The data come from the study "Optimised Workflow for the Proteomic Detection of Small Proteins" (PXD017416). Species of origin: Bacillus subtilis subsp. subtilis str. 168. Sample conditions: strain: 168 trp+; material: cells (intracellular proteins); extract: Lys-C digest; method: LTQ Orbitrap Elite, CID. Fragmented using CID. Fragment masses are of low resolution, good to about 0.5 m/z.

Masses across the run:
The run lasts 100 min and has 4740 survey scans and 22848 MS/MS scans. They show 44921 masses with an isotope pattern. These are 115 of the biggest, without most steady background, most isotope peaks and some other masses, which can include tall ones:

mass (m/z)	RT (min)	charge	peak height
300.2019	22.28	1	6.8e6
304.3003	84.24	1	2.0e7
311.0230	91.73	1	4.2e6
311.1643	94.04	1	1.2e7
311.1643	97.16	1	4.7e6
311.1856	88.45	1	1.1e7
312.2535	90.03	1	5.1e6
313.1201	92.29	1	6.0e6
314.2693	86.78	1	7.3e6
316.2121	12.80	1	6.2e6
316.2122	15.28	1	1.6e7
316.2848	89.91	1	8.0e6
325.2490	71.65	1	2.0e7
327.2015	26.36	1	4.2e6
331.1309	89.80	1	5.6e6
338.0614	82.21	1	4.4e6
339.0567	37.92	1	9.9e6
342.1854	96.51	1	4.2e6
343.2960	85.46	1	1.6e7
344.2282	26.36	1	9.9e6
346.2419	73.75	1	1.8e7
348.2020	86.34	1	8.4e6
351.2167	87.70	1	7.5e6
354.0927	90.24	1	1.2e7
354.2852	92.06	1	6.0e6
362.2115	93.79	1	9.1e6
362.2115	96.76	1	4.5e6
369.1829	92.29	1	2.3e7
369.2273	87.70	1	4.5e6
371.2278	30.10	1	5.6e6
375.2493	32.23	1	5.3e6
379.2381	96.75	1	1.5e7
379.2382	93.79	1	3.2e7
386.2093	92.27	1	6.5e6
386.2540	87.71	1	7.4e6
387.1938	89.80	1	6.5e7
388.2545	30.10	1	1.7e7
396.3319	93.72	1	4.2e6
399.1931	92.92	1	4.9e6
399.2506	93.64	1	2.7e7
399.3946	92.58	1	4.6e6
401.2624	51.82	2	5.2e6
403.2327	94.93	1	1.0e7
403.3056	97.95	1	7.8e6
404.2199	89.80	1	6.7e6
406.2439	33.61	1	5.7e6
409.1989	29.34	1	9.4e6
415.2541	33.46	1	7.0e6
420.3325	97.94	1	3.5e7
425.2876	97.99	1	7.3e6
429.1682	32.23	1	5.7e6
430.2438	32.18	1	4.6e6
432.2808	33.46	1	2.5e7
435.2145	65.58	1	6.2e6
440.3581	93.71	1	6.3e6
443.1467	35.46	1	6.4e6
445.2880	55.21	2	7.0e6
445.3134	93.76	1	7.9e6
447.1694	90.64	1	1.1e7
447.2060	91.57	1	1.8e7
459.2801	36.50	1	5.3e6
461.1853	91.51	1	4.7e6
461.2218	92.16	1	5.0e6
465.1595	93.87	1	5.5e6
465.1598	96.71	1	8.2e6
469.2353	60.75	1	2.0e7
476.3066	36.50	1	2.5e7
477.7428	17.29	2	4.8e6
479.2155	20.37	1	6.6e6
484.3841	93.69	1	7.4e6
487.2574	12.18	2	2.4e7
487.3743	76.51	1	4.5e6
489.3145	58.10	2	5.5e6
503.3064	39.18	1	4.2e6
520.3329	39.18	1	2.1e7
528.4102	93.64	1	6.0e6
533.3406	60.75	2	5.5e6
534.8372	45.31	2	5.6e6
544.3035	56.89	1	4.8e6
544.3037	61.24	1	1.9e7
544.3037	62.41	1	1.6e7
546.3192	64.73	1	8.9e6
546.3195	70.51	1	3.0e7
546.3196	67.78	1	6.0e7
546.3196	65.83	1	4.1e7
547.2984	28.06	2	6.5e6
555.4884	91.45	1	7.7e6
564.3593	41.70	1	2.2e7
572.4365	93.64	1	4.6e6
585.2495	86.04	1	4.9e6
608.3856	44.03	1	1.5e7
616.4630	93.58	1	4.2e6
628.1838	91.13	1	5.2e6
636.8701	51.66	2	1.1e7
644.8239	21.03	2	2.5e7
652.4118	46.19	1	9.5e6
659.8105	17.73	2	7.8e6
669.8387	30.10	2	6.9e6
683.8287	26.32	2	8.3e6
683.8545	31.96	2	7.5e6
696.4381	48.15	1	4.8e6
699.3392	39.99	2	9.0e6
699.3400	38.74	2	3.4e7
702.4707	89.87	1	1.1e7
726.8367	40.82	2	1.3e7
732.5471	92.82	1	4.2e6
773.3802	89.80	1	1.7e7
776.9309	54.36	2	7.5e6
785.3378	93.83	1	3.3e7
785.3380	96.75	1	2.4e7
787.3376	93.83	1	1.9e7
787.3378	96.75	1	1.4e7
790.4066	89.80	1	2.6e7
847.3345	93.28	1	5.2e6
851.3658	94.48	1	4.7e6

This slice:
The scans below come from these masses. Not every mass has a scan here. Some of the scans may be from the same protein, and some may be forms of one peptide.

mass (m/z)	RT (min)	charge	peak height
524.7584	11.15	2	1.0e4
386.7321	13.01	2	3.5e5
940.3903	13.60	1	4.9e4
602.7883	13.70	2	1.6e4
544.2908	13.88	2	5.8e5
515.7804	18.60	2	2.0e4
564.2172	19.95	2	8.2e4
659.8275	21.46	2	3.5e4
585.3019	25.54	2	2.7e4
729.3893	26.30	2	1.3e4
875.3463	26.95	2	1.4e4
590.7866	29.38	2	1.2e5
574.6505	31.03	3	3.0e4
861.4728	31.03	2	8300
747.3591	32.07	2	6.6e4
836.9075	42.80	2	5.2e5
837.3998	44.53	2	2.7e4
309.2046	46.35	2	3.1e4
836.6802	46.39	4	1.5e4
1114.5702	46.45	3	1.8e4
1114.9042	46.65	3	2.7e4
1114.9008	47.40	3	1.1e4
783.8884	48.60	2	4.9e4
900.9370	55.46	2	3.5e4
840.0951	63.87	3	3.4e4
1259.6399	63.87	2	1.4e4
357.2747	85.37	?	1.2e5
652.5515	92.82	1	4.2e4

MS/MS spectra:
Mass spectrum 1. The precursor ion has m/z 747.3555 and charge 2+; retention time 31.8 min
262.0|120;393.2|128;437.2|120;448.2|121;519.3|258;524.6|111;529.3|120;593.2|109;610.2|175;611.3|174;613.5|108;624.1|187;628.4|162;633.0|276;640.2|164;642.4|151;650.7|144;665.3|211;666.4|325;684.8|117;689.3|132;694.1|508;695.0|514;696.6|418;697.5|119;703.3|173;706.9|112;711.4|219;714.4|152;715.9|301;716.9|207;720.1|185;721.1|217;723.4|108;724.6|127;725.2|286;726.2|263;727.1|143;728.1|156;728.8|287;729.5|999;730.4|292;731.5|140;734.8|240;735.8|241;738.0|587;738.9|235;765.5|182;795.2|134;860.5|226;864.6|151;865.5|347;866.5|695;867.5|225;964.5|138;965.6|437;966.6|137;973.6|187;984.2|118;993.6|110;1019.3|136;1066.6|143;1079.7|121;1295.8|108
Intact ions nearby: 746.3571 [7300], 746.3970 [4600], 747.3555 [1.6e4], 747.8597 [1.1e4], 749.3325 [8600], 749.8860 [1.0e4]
Ion assignments: 448.2 = y4, 519.3 = y5, 529.3 = b5, 628.4 = b6, 666.4 = y6, 711.4 = b7-H2O, 729.5 = b7, 730.4 = b7 isotope, 738.0 = p-H2O 2+, 765.5 = y7, 866.5 = y8, 867.5 = y8 isotope, 965.6 = y9, 966.6 = y9 isotope, 1066.6 = y10, 1295.8 = y12
Potential peptides:
#1 TPDNTVTVFAGQ(deam)DK (high)

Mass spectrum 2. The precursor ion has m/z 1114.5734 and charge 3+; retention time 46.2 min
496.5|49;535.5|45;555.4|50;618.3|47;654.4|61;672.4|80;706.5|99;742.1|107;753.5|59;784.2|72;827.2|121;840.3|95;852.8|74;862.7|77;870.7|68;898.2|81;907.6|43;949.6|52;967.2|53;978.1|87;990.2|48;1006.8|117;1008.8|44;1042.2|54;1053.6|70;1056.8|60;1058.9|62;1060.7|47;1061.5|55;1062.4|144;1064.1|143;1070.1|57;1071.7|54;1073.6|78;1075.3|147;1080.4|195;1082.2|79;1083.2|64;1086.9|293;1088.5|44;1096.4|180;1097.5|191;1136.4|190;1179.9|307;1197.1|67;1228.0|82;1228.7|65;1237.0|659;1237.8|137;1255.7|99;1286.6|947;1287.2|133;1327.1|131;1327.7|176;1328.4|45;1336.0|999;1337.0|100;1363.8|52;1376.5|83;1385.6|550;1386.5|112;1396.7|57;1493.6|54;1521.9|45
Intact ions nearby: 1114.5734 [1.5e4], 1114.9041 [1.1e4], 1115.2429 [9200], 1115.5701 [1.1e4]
Ion assignments: 654.4 = b7-H2O, 672.4 = b7, 706.5 = y13 2+, 742.1 = y14 2+, 753.5 = b8-H2O, 827.2 = y16 2+, 862.7 = y17 2+, 898.2 = y18 2+, 978.1 = y19 2+, 1006.8 = y20 2+, 1053.6 = b11-H2O, 1071.7 = b11, 1086.9 = y21 2+, 1136.4 = y22 2+, 1179.9 = y23 2+, 1237.0 = y24 2+, 1255.7 = y12, 1286.6 = y25 2+, 1327.1 = y26-NH3 2+ or y26-H2O 2+, 1336.0 = y26 2+, 1385.6 = y27 2+
Potential peptides:
#1 AEGTTLVVVNSVC(cam)GC(cam)AAGLARPAATQAVLQNDK (high)

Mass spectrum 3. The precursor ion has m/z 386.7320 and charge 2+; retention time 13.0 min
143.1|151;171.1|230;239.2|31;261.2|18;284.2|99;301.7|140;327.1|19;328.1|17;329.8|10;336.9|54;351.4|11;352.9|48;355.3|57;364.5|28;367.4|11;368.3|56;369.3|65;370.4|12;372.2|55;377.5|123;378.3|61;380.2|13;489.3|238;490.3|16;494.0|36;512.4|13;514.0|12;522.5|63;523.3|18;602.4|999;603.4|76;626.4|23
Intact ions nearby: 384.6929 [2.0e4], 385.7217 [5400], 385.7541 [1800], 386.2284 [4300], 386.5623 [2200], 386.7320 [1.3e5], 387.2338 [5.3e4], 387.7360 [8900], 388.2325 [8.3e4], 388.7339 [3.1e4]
Ion assignments: 143.1 = a2, 171.1 = b2, 261.2 = y2, 284.2 = b3, 301.7 = y5 2+, 355.3 = a4, 372.2 = y3-H2O, 377.5 = p-H2O 2+, 489.3 = y4, 490.3 = y4 isotope, 602.4 = y5, 603.4 = y5 isotope, 626.4 = b6
Potential peptides:
#1 AVIVENK (moderate)

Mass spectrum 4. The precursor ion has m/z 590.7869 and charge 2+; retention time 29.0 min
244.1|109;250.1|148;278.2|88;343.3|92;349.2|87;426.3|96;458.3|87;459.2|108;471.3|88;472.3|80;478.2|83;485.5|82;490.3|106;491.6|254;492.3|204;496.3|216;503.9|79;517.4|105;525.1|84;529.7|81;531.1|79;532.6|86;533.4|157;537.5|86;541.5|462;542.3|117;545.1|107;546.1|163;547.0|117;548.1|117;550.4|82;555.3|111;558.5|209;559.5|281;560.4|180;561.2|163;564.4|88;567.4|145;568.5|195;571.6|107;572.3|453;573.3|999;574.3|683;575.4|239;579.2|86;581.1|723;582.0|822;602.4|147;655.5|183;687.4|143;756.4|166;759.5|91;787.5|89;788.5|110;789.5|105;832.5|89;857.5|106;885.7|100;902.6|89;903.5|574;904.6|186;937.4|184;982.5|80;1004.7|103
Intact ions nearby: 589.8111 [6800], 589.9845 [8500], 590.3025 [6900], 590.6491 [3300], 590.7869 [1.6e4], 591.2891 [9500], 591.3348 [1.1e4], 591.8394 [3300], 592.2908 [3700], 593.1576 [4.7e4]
Ion assignments: 244.1 = y2, 250.1 = a2, 278.2 = b2, 343.3 = y3, 471.3 = y4, 579.2 = b5, 582.0 = p-H2O 2+, 602.4 = y5, 788.5 = y7, 903.5 = y8, 904.6 = y8 isotope, 937.4 = b8
Potential peptides:
#1 NYDSVMQVPK (very high)

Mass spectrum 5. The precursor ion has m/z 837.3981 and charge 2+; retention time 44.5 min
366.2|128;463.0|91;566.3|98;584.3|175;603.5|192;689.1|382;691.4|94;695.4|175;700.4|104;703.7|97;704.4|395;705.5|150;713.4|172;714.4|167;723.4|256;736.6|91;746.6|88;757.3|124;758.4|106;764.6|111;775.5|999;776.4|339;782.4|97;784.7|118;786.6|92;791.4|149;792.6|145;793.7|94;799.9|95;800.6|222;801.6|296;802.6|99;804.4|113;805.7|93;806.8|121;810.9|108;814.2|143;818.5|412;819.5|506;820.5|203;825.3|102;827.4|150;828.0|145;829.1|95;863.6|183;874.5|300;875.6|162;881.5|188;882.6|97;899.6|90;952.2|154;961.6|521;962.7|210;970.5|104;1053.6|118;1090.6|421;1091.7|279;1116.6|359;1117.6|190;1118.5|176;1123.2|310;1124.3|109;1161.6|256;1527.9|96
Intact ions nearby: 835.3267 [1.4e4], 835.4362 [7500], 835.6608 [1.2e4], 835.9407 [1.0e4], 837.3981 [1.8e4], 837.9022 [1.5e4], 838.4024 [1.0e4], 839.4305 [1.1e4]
Ion assignments: 366.2 = b3, 566.3 = b5-H2O, 584.3 = b5, 603.5 = y5, 695.4 = b6-H2O, 704.4 = y6, 705.5 = y6 isotope, 713.4 = b6, 775.5 = y7, 776.4 = y7 isotope, 782.4 = b7-H2O, 874.5 = y8, 875.6 = y8 isotope, 881.5 = b8-H2O, 882.6 = b8-H2O isotope, 899.6 = b8, 961.6 = y9, 962.7 = y9 isotope, 970.5 = b9, 1090.6 = y10, 1091.7 = y10 isotope, 1161.6 = y11
Potential peptides:
#1 SYDFAQ(deam)SVATDEVLK (very high)

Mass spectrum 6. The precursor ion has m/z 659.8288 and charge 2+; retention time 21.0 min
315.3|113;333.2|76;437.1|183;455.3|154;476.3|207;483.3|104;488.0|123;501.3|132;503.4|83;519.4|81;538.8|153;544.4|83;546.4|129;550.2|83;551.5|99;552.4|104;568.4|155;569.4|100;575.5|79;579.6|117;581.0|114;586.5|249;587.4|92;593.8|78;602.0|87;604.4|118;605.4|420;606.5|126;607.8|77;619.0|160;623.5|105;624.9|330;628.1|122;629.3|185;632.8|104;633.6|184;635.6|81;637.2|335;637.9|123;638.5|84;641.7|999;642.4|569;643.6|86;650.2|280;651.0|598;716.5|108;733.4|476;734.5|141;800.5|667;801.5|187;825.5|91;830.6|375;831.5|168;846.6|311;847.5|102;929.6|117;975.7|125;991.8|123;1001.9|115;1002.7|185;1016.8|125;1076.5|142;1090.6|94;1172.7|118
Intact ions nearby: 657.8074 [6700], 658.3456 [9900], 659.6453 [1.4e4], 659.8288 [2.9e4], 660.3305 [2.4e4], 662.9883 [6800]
Ion assignments: 455.3 = b4-H2O, 476.3 = y4, 538.8 = y9 2+, 568.4 = b5-H2O, 586.5 = b5, 587.4 = b5 isotope, 605.4 = y5, 606.5 = y5 isotope, 651.0 = p-H2O 2+, 733.4 = y6, 734.5 = y6 isotope, 825.5 = b7-H2O, 846.6 = y7, 847.5 = y7 isotope, 975.7 = y8, 1076.5 = y9, 1172.7 = b10 or y10-NH3
Potential peptides:
#1 ELTELQENQSK (very high)

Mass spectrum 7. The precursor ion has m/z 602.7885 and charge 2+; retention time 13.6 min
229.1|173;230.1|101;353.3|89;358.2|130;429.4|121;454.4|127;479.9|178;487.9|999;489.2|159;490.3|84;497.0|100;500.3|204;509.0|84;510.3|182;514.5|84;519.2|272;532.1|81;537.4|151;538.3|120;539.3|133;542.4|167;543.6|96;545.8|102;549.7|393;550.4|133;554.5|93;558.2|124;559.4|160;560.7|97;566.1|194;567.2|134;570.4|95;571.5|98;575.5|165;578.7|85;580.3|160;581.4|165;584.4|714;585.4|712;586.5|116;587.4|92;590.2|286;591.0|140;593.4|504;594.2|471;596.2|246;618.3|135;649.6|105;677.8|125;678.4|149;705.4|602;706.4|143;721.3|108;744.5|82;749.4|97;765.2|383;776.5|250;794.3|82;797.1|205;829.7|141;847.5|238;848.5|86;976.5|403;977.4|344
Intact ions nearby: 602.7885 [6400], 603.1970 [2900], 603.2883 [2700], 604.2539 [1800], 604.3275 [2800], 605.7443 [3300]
Ion assignments: 229.1 = b2, 353.3 = y6 2+, 358.2 = b3, 429.4 = b4, 500.3 = b5, 519.2 = y4, 593.4 = p-H2O 2+, 618.3 = y5, 705.4 = y6, 706.4 = y6 isotope, 776.5 = y7, 847.5 = y8, 848.5 = y8 isotope, 976.5 = y9
Potential peptides:
#1 VEEAASVENEK (very high)

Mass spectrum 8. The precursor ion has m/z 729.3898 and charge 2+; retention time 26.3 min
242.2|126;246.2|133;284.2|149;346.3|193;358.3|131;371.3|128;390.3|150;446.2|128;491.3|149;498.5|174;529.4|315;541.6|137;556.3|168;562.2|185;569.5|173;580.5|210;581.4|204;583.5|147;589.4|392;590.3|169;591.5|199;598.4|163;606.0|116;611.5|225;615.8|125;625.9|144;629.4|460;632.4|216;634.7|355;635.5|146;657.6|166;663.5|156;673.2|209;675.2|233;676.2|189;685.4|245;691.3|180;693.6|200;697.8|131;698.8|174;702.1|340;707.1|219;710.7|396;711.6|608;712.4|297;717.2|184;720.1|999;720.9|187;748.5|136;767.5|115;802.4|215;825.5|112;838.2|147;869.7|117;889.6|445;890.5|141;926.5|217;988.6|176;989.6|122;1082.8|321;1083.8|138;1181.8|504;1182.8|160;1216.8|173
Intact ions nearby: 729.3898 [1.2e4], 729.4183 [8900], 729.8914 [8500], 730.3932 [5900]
Ion assignments: 242.2 = b2, 358.3 = y4-H2O, 371.3 = b3, 569.5 = b5, 589.4 = y6, 590.3 = y6 isotope, 720.1 = p-H2O 2+, 802.4 = y8, 869.7 = b8, 889.6 = y9, 890.5 = y9 isotope, 926.5 = b9, 988.6 = y10, 989.6 = y10 isotope, 1082.8 = b10, 1083.8 = b10 isotope, 1181.8 = b11, 1182.8 = b11 isotope, 1216.8 = y12
Potential peptides:
#1 IQEVVSNVGRVSGN (very high)

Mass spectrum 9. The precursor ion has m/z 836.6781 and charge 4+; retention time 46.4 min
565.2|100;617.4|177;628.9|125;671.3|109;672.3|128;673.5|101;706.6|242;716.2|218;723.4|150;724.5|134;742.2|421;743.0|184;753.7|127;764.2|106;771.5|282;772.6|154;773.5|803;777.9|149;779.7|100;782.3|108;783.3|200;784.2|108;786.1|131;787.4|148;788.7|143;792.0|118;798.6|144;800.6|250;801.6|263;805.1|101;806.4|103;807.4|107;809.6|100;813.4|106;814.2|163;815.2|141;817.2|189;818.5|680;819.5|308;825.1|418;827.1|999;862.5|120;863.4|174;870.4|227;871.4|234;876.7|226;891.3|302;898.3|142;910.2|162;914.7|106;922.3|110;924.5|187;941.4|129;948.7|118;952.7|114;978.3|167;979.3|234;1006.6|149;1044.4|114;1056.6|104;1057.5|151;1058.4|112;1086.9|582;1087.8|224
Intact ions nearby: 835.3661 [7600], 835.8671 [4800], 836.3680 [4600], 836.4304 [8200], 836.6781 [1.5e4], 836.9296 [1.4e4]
Ion assignments: 617.4 = y5, 672.3 = b7, 742.2 = y14 2+, 771.5 = b8, 772.6 = b8 isotope, 787.4 = y7, 825.1 = y24 3+, 827.1 = y16 2+, 862.5 = y17 2+, 891.3 = y26 3+, 978.3 = y19 2+, 1006.6 = y20 2+, 1086.9 = y21 2+
Potential peptides:
#1 AEGTTLVVVNSVC(cam)GC(cam)AAGLARPAATQAVLQNDK at M+2 (low)
#2 AEGTTLVVVN(deam)SVC(cam)GC(cam)AAGLARPAATQAVLQNDK at M+1 (low)

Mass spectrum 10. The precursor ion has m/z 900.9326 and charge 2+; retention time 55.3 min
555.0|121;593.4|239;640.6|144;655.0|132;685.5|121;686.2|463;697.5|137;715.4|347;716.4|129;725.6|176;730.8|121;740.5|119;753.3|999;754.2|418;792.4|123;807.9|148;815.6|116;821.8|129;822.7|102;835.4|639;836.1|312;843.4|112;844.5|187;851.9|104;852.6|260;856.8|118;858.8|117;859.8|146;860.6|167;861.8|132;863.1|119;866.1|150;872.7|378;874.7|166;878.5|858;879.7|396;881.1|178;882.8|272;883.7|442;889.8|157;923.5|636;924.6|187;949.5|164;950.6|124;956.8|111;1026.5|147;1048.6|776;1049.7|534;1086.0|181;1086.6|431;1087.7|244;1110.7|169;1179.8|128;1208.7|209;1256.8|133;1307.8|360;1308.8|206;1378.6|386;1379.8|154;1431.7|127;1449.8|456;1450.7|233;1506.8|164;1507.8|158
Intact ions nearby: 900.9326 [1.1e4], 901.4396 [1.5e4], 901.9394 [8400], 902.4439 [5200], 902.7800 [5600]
Ion assignments: 593.4 = y6, 715.4 = b7, 716.4 = b7 isotope, 753.3 = y7, 754.2 = y7 isotope, 852.6 = y8, 860.6 = b8-H2O, 878.5 = b8, 923.5 = y9, 924.6 = y9 isotope, 949.5 = b9, 950.6 = b9 isotope, 1048.6 = b10, 1049.7 = b10 isotope, 1086.6 = y10, 1087.7 = y10 isotope, 1208.7 = b11, 1256.8 = y12, 1307.8 = b12, 1308.8 = b12 isotope, 1378.6 = b13, 1379.8 = b13 isotope, 1431.7 = b14-H2O, 1449.8 = b14, 1450.7 = b14 isotope, 1506.8 = b15, 1507.8 = b15 isotope
Potential peptides:
#1 VTPSC(cam)GLYAVC(cam)VAAGYL (very high)

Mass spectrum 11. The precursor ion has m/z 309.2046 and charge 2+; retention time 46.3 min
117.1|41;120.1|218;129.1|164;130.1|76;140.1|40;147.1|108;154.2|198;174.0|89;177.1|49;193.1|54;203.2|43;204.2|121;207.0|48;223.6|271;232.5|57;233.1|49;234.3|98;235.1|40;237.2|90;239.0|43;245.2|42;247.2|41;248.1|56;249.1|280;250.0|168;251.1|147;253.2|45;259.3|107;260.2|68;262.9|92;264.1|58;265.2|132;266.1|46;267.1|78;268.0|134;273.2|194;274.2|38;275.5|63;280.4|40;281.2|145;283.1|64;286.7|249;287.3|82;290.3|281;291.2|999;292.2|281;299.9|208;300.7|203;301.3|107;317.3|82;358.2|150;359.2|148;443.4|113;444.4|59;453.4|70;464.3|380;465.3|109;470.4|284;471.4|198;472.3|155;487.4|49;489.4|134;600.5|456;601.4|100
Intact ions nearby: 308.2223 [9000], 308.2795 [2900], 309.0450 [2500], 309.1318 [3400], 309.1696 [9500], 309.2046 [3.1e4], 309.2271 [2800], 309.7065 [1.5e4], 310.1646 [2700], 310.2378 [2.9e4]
Ion assignments: nothing assigned
Potential peptides: not identified

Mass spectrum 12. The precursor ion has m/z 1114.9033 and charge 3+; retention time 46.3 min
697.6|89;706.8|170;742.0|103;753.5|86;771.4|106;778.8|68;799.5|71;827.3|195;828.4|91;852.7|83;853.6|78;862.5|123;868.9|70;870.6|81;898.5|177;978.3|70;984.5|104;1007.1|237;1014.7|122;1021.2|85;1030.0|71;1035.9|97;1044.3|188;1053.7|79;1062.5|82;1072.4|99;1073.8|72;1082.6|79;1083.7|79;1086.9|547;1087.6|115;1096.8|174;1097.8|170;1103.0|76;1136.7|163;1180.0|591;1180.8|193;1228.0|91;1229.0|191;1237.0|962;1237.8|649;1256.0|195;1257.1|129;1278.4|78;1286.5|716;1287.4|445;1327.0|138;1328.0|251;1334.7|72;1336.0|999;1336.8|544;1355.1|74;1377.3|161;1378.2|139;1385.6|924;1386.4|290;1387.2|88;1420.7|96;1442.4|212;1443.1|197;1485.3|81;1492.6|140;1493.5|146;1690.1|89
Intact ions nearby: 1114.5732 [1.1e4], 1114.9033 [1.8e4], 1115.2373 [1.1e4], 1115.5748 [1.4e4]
Ion assignments: 706.8 = y13 2+, 771.4 = b8, 827.3 = y16 2+, 870.6 = b9, 898.5 = y18 2+ or y8-H2O, 978.3 = y19 2+, 984.5 = b10, 1007.1 = y20 2+, 1044.3 = b21 2+, 1053.7 = b11-H2O, 1083.7 = b22-H2O 2+, 1086.9 = y21 2+, 1136.7 = y22 2+, 1180.0 = y23 2+, 1237.0 = y24 2+, 1286.5 = y25 2+, 1336.0 = y26 2+, 1385.6 = y27 2+, 1420.7 = b29 2+, 1442.4 = y28 2+, 1492.6 = y29 2+
Potential peptides:
#1 AEGTTLVVVNSVC(cam)GC(cam)AAGLARPAATQ(deam)AVLQNDK (very low)
#2 AEGTTLVVVNSVC(cam)GC(cam)AAGLARPAATQAVLQN(deam)DK (very low)
#3 AEGTTLVVVNSVC(cam)GC(cam)AAGLARPAATQAVLQ(deam)NDK (very low)

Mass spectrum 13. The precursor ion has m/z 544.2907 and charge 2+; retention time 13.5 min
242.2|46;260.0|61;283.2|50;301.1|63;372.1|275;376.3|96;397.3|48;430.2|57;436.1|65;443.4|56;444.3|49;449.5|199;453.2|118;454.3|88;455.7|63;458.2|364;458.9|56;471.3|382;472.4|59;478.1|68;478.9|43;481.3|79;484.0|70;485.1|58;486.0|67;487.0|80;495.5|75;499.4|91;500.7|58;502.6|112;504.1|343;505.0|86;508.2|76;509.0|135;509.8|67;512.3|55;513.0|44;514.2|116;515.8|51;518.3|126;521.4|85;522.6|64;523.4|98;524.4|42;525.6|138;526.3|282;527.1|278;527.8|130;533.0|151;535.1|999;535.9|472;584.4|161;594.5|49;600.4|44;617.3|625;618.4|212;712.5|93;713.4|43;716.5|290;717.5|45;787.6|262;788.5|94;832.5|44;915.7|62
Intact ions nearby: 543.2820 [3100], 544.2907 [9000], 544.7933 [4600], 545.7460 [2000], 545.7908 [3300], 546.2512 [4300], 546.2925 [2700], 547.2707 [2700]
Ion assignments: 283.2 = b3-H2O, 301.1 = b3, 372.1 = b4, 376.3 = y3, 453.2 = b5-H2O, 458.2 = y8 2+, 471.3 = b5, 472.4 = b5 isotope, 504.1 = y4, 505.0 = y4 isotope, 509.0 = y9 2+, 535.1 = p-H2O 2+, 584.4 = b6, 600.4 = y5-NH3, 617.3 = y5, 618.4 = y5 isotope, 712.5 = b7, 713.4 = b7 isotope, 716.5 = y6, 717.5 = y6 isotope, 787.6 = y7, 788.5 = y7 isotope, 915.7 = y8
Potential peptides:
#1 ATQAVLQNDK (very high)

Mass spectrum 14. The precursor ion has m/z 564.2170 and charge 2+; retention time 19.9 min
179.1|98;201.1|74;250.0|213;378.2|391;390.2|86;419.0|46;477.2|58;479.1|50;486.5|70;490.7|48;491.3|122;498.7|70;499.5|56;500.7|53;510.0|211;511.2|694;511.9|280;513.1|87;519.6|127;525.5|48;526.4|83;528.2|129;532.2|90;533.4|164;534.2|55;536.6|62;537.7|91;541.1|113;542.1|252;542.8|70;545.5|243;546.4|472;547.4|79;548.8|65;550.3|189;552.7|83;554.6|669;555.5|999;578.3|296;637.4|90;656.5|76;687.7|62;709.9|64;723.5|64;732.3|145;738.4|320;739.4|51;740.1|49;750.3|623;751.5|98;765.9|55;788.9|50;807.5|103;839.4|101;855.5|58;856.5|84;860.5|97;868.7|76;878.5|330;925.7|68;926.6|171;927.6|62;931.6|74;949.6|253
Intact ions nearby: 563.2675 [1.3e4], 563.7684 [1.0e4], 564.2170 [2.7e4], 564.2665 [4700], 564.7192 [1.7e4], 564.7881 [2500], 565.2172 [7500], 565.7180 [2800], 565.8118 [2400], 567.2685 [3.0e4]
Ion assignments: 179.1 = y1, 250.0 = y2, 378.2 = y4, 390.2 = b4, 491.3 = y5, 532.2 = b5-H2O, 550.3 = b5, 555.5 = p-H2O 2+, 578.3 = y6, 637.4 = b6, 732.3 = b7-H2O, 738.4 = y7, 739.4 = y7 isotope, 750.3 = b7, 751.5 = b7 isotope, 807.5 = b8, 839.4 = y8, 860.5 = b9-H2O, 878.5 = b9, 949.6 = b10
Potential peptides:
#1 GC(cam)ATC(cam)SIGAAC(cam) (very high)

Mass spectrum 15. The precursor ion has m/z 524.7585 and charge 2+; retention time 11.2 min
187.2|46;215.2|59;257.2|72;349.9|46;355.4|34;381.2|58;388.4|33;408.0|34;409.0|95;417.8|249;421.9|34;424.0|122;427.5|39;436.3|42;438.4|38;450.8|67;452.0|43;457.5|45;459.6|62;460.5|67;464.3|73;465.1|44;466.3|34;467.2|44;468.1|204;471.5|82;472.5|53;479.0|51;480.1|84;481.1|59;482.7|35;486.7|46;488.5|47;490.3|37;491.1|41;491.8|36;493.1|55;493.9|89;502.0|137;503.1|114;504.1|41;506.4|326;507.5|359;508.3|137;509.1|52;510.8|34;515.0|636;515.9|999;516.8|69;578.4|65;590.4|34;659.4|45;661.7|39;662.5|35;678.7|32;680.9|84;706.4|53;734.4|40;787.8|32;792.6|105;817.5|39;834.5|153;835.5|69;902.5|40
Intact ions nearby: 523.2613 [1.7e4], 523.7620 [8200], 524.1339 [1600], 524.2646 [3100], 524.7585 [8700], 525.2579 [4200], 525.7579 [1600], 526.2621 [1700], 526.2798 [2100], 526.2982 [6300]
Ion assignments: 187.2 = a2, 215.2 = b2, 409.0 = y7-H2O 2+, 417.8 = y7 2+, 464.3 = y4, 468.1 = y8 2+, 471.5 = b4, 515.9 = p-H2O 2+, 578.4 = y5, 706.4 = y6, 817.5 = y7-NH3, 834.5 = y7, 835.5 = y7 isotope, 902.5 = b8
Potential peptides:
#1 LTQQNMADK (very high)

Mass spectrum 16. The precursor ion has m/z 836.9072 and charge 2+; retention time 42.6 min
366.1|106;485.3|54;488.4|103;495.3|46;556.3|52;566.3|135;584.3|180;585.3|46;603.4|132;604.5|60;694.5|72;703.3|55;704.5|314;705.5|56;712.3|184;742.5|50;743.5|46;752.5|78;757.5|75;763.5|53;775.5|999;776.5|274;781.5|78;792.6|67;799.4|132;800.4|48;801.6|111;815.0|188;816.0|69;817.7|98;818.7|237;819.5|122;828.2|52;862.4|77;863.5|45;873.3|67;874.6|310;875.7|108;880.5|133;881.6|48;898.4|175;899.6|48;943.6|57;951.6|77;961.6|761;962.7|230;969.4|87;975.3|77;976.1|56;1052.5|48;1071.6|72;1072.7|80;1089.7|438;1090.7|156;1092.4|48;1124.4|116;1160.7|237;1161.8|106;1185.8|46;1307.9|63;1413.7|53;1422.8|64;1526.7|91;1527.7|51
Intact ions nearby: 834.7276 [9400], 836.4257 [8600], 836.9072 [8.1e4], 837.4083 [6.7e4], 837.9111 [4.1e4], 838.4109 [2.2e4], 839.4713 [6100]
Against scan 5, the neutral mass is about 0.98 Da lighter. Shared peaks include scan 5's b3, b5, y5, y6, y7, y8 and y9.
Ion assignments: 366.1 = b3, 485.3 = a4, 488.4 = y4, 495.3 = b4-H2O, 556.3 = a5, 566.3 = b5-H2O, 584.3 = b5, 603.4 = y5, 604.5 = y5 isotope, 694.5 = b6-H2O, 704.5 = y6, 705.5 = y6 isotope, 712.3 = b6, 757.5 = y7-H2O, 775.5 = y7, 776.5 = y7 isotope, 781.5 = b7-H2O, 799.4 = b7, 800.4 = b7 isotope, 828.2 = p-H2O 2+, 874.6 = y8, 875.7 = y8 isotope, 880.5 = b8-H2O, 881.6 = b8-H2O isotope, 898.4 = b8, 943.6 = y9-H2O, 951.6 = b9-H2O, 961.6 = y9, 962.7 = y9 isotope, 969.4 = b9, 1052.5 = b10-H2O, 1071.6 = y10-H2O, 1089.7 = y10, 1090.7 = y10 isotope, 1160.7 = y11, 1161.8 = y11 isotope, 1307.9 = y12, 1413.7 = b13, 1422.8 = y13, 1526.7 = b14, 1527.7 = b14 isotope
Potential peptides:
#1 SYDFAQSVATDEVLK (very high)

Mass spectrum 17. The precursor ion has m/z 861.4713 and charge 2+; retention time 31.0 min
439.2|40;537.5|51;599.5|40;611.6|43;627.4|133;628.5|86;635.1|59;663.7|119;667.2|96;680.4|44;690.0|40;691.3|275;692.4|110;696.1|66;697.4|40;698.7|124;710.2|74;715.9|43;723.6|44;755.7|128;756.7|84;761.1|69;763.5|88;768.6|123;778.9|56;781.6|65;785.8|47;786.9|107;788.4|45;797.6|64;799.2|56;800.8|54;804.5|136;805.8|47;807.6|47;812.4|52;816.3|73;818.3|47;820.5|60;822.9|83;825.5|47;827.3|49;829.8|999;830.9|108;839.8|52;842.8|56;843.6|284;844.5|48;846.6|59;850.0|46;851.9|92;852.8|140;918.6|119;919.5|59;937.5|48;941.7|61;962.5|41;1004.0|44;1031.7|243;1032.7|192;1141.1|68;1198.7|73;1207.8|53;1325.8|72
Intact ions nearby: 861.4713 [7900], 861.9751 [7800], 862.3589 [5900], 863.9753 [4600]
Ion assignments: 537.5 = y5, 599.5 = y13 2+, 663.7 = y15 2+, 667.2 = b15 2+, 691.3 = y7, 755.7 = y17 2+, 763.5 = b10-H2O, 781.6 = b10, 804.5 = y8, 852.8 = p-H2O 2+, 918.6 = b11, 919.5 = b11 isotope, 941.7 = y9, 1031.7 = b12, 1032.7 = b12 isotope, 1325.8 = y15
Potential peptides:
#1 VIIAGAGGAAHLPGM(ox)TAAK (high)

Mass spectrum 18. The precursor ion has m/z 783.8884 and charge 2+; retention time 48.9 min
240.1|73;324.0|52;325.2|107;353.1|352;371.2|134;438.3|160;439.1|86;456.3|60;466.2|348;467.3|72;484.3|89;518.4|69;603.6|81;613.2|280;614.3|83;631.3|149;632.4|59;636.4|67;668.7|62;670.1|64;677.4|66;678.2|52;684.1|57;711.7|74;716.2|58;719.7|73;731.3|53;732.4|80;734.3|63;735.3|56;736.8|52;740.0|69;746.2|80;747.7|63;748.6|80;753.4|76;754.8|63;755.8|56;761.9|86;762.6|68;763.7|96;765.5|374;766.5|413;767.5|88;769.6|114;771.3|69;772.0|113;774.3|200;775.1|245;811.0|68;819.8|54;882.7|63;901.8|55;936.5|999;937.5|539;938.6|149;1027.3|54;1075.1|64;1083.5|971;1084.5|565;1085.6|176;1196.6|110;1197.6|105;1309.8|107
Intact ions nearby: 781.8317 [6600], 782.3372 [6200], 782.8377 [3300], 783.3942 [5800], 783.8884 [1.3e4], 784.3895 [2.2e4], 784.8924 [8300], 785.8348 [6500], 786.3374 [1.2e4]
Ion assignments: 240.1 = b2-H2O, 353.1 = b3-H2O, 371.2 = b3, 456.3 = a4, 466.2 = b4-H2O, 484.3 = b4, 613.2 = b5-H2O, 631.3 = b5, 632.4 = b5 isotope, 775.1 = p-H2O 2+, 936.5 = y7, 937.5 = y7 isotope, 1083.5 = y8, 1084.5 = y8 isotope, 1196.6 = y9, 1197.6 = y9 isotope, 1309.8 = y10
Potential peptides:
#1 EQLIFPEIDYD(cam)K (very low)
#2 EQLIFPE(cam)IDYDK (very low)

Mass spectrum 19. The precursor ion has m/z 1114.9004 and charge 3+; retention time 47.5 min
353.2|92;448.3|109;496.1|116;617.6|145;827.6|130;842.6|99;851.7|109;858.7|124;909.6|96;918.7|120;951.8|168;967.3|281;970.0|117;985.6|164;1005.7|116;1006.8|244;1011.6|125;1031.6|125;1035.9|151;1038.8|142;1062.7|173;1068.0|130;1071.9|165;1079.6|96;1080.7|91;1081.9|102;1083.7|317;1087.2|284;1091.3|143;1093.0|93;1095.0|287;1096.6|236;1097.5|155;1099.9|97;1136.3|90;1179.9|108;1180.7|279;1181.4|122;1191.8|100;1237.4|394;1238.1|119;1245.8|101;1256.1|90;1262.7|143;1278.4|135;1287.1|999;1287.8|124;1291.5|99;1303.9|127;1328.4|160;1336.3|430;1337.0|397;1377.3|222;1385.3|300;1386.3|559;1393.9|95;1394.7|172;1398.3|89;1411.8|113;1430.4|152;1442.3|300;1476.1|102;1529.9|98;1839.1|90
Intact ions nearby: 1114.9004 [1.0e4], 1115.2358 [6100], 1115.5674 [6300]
Ion assignments: 617.6 = y5, 985.6 = b10, 1006.8 = y20 2+, 1093.0 = b22 2+, 1136.3 = y22 2+, 1179.9 = y23 2+, 1237.4 = y24 2+, 1287.1 = y25 2+, 1336.3 = y26 2+, 1393.9 = y13-H2O, 1411.8 = y13, 1442.3 = y28 2+
Potential peptides:
#1 AEGTTLVVVN(deam)SVC(cam)GC(cam)AAGLARPAATQAVLQNDK (very low)
#2 AEGTTLVVVNSVC(cam)GC(cam)AAGLARPAATQ(deam)AVLQNDK (very low)

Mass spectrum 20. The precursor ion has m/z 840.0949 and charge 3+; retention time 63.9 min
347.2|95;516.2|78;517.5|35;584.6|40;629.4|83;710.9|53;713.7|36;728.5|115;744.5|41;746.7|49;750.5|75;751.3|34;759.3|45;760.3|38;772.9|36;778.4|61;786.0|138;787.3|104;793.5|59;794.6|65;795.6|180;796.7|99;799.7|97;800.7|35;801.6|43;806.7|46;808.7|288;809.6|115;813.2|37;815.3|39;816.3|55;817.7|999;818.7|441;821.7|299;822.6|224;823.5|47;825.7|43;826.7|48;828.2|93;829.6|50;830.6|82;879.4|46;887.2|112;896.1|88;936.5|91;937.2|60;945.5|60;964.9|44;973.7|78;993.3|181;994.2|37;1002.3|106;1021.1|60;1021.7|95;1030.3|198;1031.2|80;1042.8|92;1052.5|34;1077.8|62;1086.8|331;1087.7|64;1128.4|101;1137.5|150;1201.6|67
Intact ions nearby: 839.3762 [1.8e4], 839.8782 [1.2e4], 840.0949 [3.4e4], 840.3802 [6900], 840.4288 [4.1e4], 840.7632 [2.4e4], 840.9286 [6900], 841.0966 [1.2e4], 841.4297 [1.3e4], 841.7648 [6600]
Ion assignments: 347.2 = y3, 516.2 = b5, 629.4 = b6, 728.5 = b7, 829.6 = b8, 896.1 = y16 2+, 936.5 = y17-H2O 2+, 945.5 = y17 2+, 1002.3 = y18 2+, 1030.3 = b19 2+, 1086.8 = b20 2+, 1137.5 = b21 2+
Potential peptides:
#1 GMDIVIVTTANTDEEARELLTQV (high)

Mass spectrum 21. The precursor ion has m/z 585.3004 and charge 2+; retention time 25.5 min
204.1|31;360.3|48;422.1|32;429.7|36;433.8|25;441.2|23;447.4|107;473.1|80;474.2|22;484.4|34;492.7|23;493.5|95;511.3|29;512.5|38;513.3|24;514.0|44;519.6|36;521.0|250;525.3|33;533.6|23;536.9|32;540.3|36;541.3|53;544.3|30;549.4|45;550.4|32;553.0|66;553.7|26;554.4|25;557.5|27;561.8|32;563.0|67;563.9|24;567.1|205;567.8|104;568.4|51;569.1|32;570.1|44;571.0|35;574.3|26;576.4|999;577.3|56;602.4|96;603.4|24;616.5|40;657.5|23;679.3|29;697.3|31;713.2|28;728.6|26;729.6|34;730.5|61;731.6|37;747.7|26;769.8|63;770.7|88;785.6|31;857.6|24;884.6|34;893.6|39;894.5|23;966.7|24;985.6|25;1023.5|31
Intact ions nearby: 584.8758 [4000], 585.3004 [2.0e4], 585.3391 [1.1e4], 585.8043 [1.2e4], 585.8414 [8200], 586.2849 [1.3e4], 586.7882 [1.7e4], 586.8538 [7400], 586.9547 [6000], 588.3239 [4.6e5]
Ion assignments: 360.3 = y3, 447.4 = y7 2+, 521.0 = y8 2+, 540.3 = a4, 568.4 = b4, 576.4 = p-H2O 2+, 602.4 = y5, 603.4 = y5 isotope, 679.3 = b5-H2O, 697.3 = b5, 730.5 = y6, 731.6 = y6 isotope, 893.6 = y7, 894.5 = y7 isotope, 1023.5 = b8
Potential peptides:
#1 EFYQEIGRK (very high)

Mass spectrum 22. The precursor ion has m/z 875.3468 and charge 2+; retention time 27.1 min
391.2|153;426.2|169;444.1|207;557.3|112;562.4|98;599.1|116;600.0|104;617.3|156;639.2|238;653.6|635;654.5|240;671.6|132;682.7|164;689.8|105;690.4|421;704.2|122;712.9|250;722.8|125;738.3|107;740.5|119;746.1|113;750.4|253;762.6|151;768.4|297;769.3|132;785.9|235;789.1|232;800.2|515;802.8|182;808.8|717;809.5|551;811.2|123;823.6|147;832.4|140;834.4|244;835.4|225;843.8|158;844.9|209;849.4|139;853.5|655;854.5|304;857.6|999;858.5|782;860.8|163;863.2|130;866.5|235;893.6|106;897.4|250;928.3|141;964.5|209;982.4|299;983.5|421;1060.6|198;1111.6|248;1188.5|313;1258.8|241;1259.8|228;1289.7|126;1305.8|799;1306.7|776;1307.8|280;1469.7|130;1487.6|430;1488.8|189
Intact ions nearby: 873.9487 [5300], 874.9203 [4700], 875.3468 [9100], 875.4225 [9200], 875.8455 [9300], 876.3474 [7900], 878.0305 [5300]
Ion assignments: 391.2 = y3, 562.4 = b5, 639.2 = y5, 690.4 = b6, 750.4 = y6-H2O, 768.4 = y6, 769.3 = y6 isotope, 853.5 = b7, 854.5 = b7 isotope, 866.5 = p-H2O 2+, 897.4 = y7, 964.5 = b8-H2O, 982.4 = b8, 1111.6 = b9, 1188.5 = y9, 1469.7 = b12-H2O, 1487.6 = b12, 1488.8 = b12 isotope
Potential peptides:
#1 LM(ox)TAEQYEEM(ox)TQED (very high)

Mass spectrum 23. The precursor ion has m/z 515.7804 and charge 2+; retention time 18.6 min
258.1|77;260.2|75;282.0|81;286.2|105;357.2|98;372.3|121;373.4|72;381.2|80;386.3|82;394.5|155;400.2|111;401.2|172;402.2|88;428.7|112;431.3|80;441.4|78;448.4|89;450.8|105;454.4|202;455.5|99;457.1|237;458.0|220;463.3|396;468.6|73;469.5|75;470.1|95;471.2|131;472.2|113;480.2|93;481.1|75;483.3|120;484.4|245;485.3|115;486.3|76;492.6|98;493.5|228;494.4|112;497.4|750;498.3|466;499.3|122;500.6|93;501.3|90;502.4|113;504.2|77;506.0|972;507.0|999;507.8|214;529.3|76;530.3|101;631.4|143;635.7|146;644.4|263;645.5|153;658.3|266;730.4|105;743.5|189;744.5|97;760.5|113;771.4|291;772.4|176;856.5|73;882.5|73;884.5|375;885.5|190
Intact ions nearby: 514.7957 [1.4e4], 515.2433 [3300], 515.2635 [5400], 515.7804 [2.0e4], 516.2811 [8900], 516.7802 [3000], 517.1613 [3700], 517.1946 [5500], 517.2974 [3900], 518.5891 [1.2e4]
Ion assignments: 260.2 = y2, 400.2 = b4, 484.4 = y4-H2O, 502.4 = y4, 507.0 = p-H2O 2+, 529.3 = b5, 631.4 = y5, 658.3 = b6, 771.4 = b7, 772.4 = b7 isotope, 856.5 = a8, 884.5 = b8, 885.5 = b8 isotope
Potential peptides:
#1 GADREELLK (very high)

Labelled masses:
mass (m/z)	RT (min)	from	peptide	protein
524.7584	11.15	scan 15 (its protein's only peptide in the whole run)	LTQQNMADK	yqaE (rests on one peptide)
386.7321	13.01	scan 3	AVIVENK (uncertain)	sboA, if the peptide is right
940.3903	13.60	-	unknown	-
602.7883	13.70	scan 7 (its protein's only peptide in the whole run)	VEEAASVENEK	narH (rests on one peptide)
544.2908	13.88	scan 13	ATQAVLQNDK	brxA
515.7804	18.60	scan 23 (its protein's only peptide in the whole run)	GADREELLK	yktA (rests on one peptide)
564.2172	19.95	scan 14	GC(cam)ATC(cam)SIGAAC(cam)	sboA (or a close relative)
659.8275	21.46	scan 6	ELTELQENQSK	cwlO
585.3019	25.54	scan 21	EFYQEIGRK	gsiB
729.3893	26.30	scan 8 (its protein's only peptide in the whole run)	IQEVVSNVGRVSGN	atpG (rests on one peptide)
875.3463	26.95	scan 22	LM(ox)TAEQYEEM(ox)TQED	gcvH
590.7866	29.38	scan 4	NYDSVMQVPK	rplE
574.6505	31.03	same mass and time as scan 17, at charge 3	VIIAGAGGAAHLPGM(ox)TAAK	purE
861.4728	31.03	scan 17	VIIAGAGGAAHLPGM(ox)TAAK	purE
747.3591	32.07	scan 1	TPDNTVTVFAGQ(deam)DK	brxA
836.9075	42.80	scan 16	SYDFAQSVATDEVLK	yjlC
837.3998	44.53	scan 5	SYDFAQ(deam)SVATDEVLK	yjlC
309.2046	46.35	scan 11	unknown	-
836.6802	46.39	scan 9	AEGTTLVVVNSVC(cam)GC(cam)AAGLARPAATQAVLQNDK at M+2 (uncertain)	brxA
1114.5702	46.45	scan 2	AEGTTLVVVNSVC(cam)GC(cam)AAGLARPAATQAVLQNDK	brxA
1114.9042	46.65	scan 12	AEGTTLVVVNSVC(cam)GC(cam)AAGLARPAATQ(deam)AVLQNDK (only a guess)	brxA, if the peptide is right
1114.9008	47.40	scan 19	AEGTTLVVVN(deam)SVC(cam)GC(cam)AAGLARPAATQAVLQNDK (only a guess)	brxA, if the peptide is right
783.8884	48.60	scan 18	EQLIFPEIDYD(cam)K (only a guess)	rplE, if the peptide is right
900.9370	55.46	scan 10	VTPSC(cam)GLYAVC(cam)VAAGYL	sdpC
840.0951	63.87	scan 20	GMDIVIVTTANTDEEARELLTQV	rplE
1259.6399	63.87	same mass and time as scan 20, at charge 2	GMDIVIVTTANTDEEARELLTQV	rplE
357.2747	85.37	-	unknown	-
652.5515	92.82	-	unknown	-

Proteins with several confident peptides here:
- Scans 1, 2, 9 and 13: 3 peptides of Bacilliredoxin BrxA (brxA, P54170). These scans cover residues 41-87 of its 144 residues. Scans 12 and 19 may belong here too.
- Scans 4 and 20: 2 peptides of Large ribosomal subunit protein uL5 (rplE, P12877). These scans cover residues 21-30 and 151-173 of its 179 residues. Scan 18 may belong here too.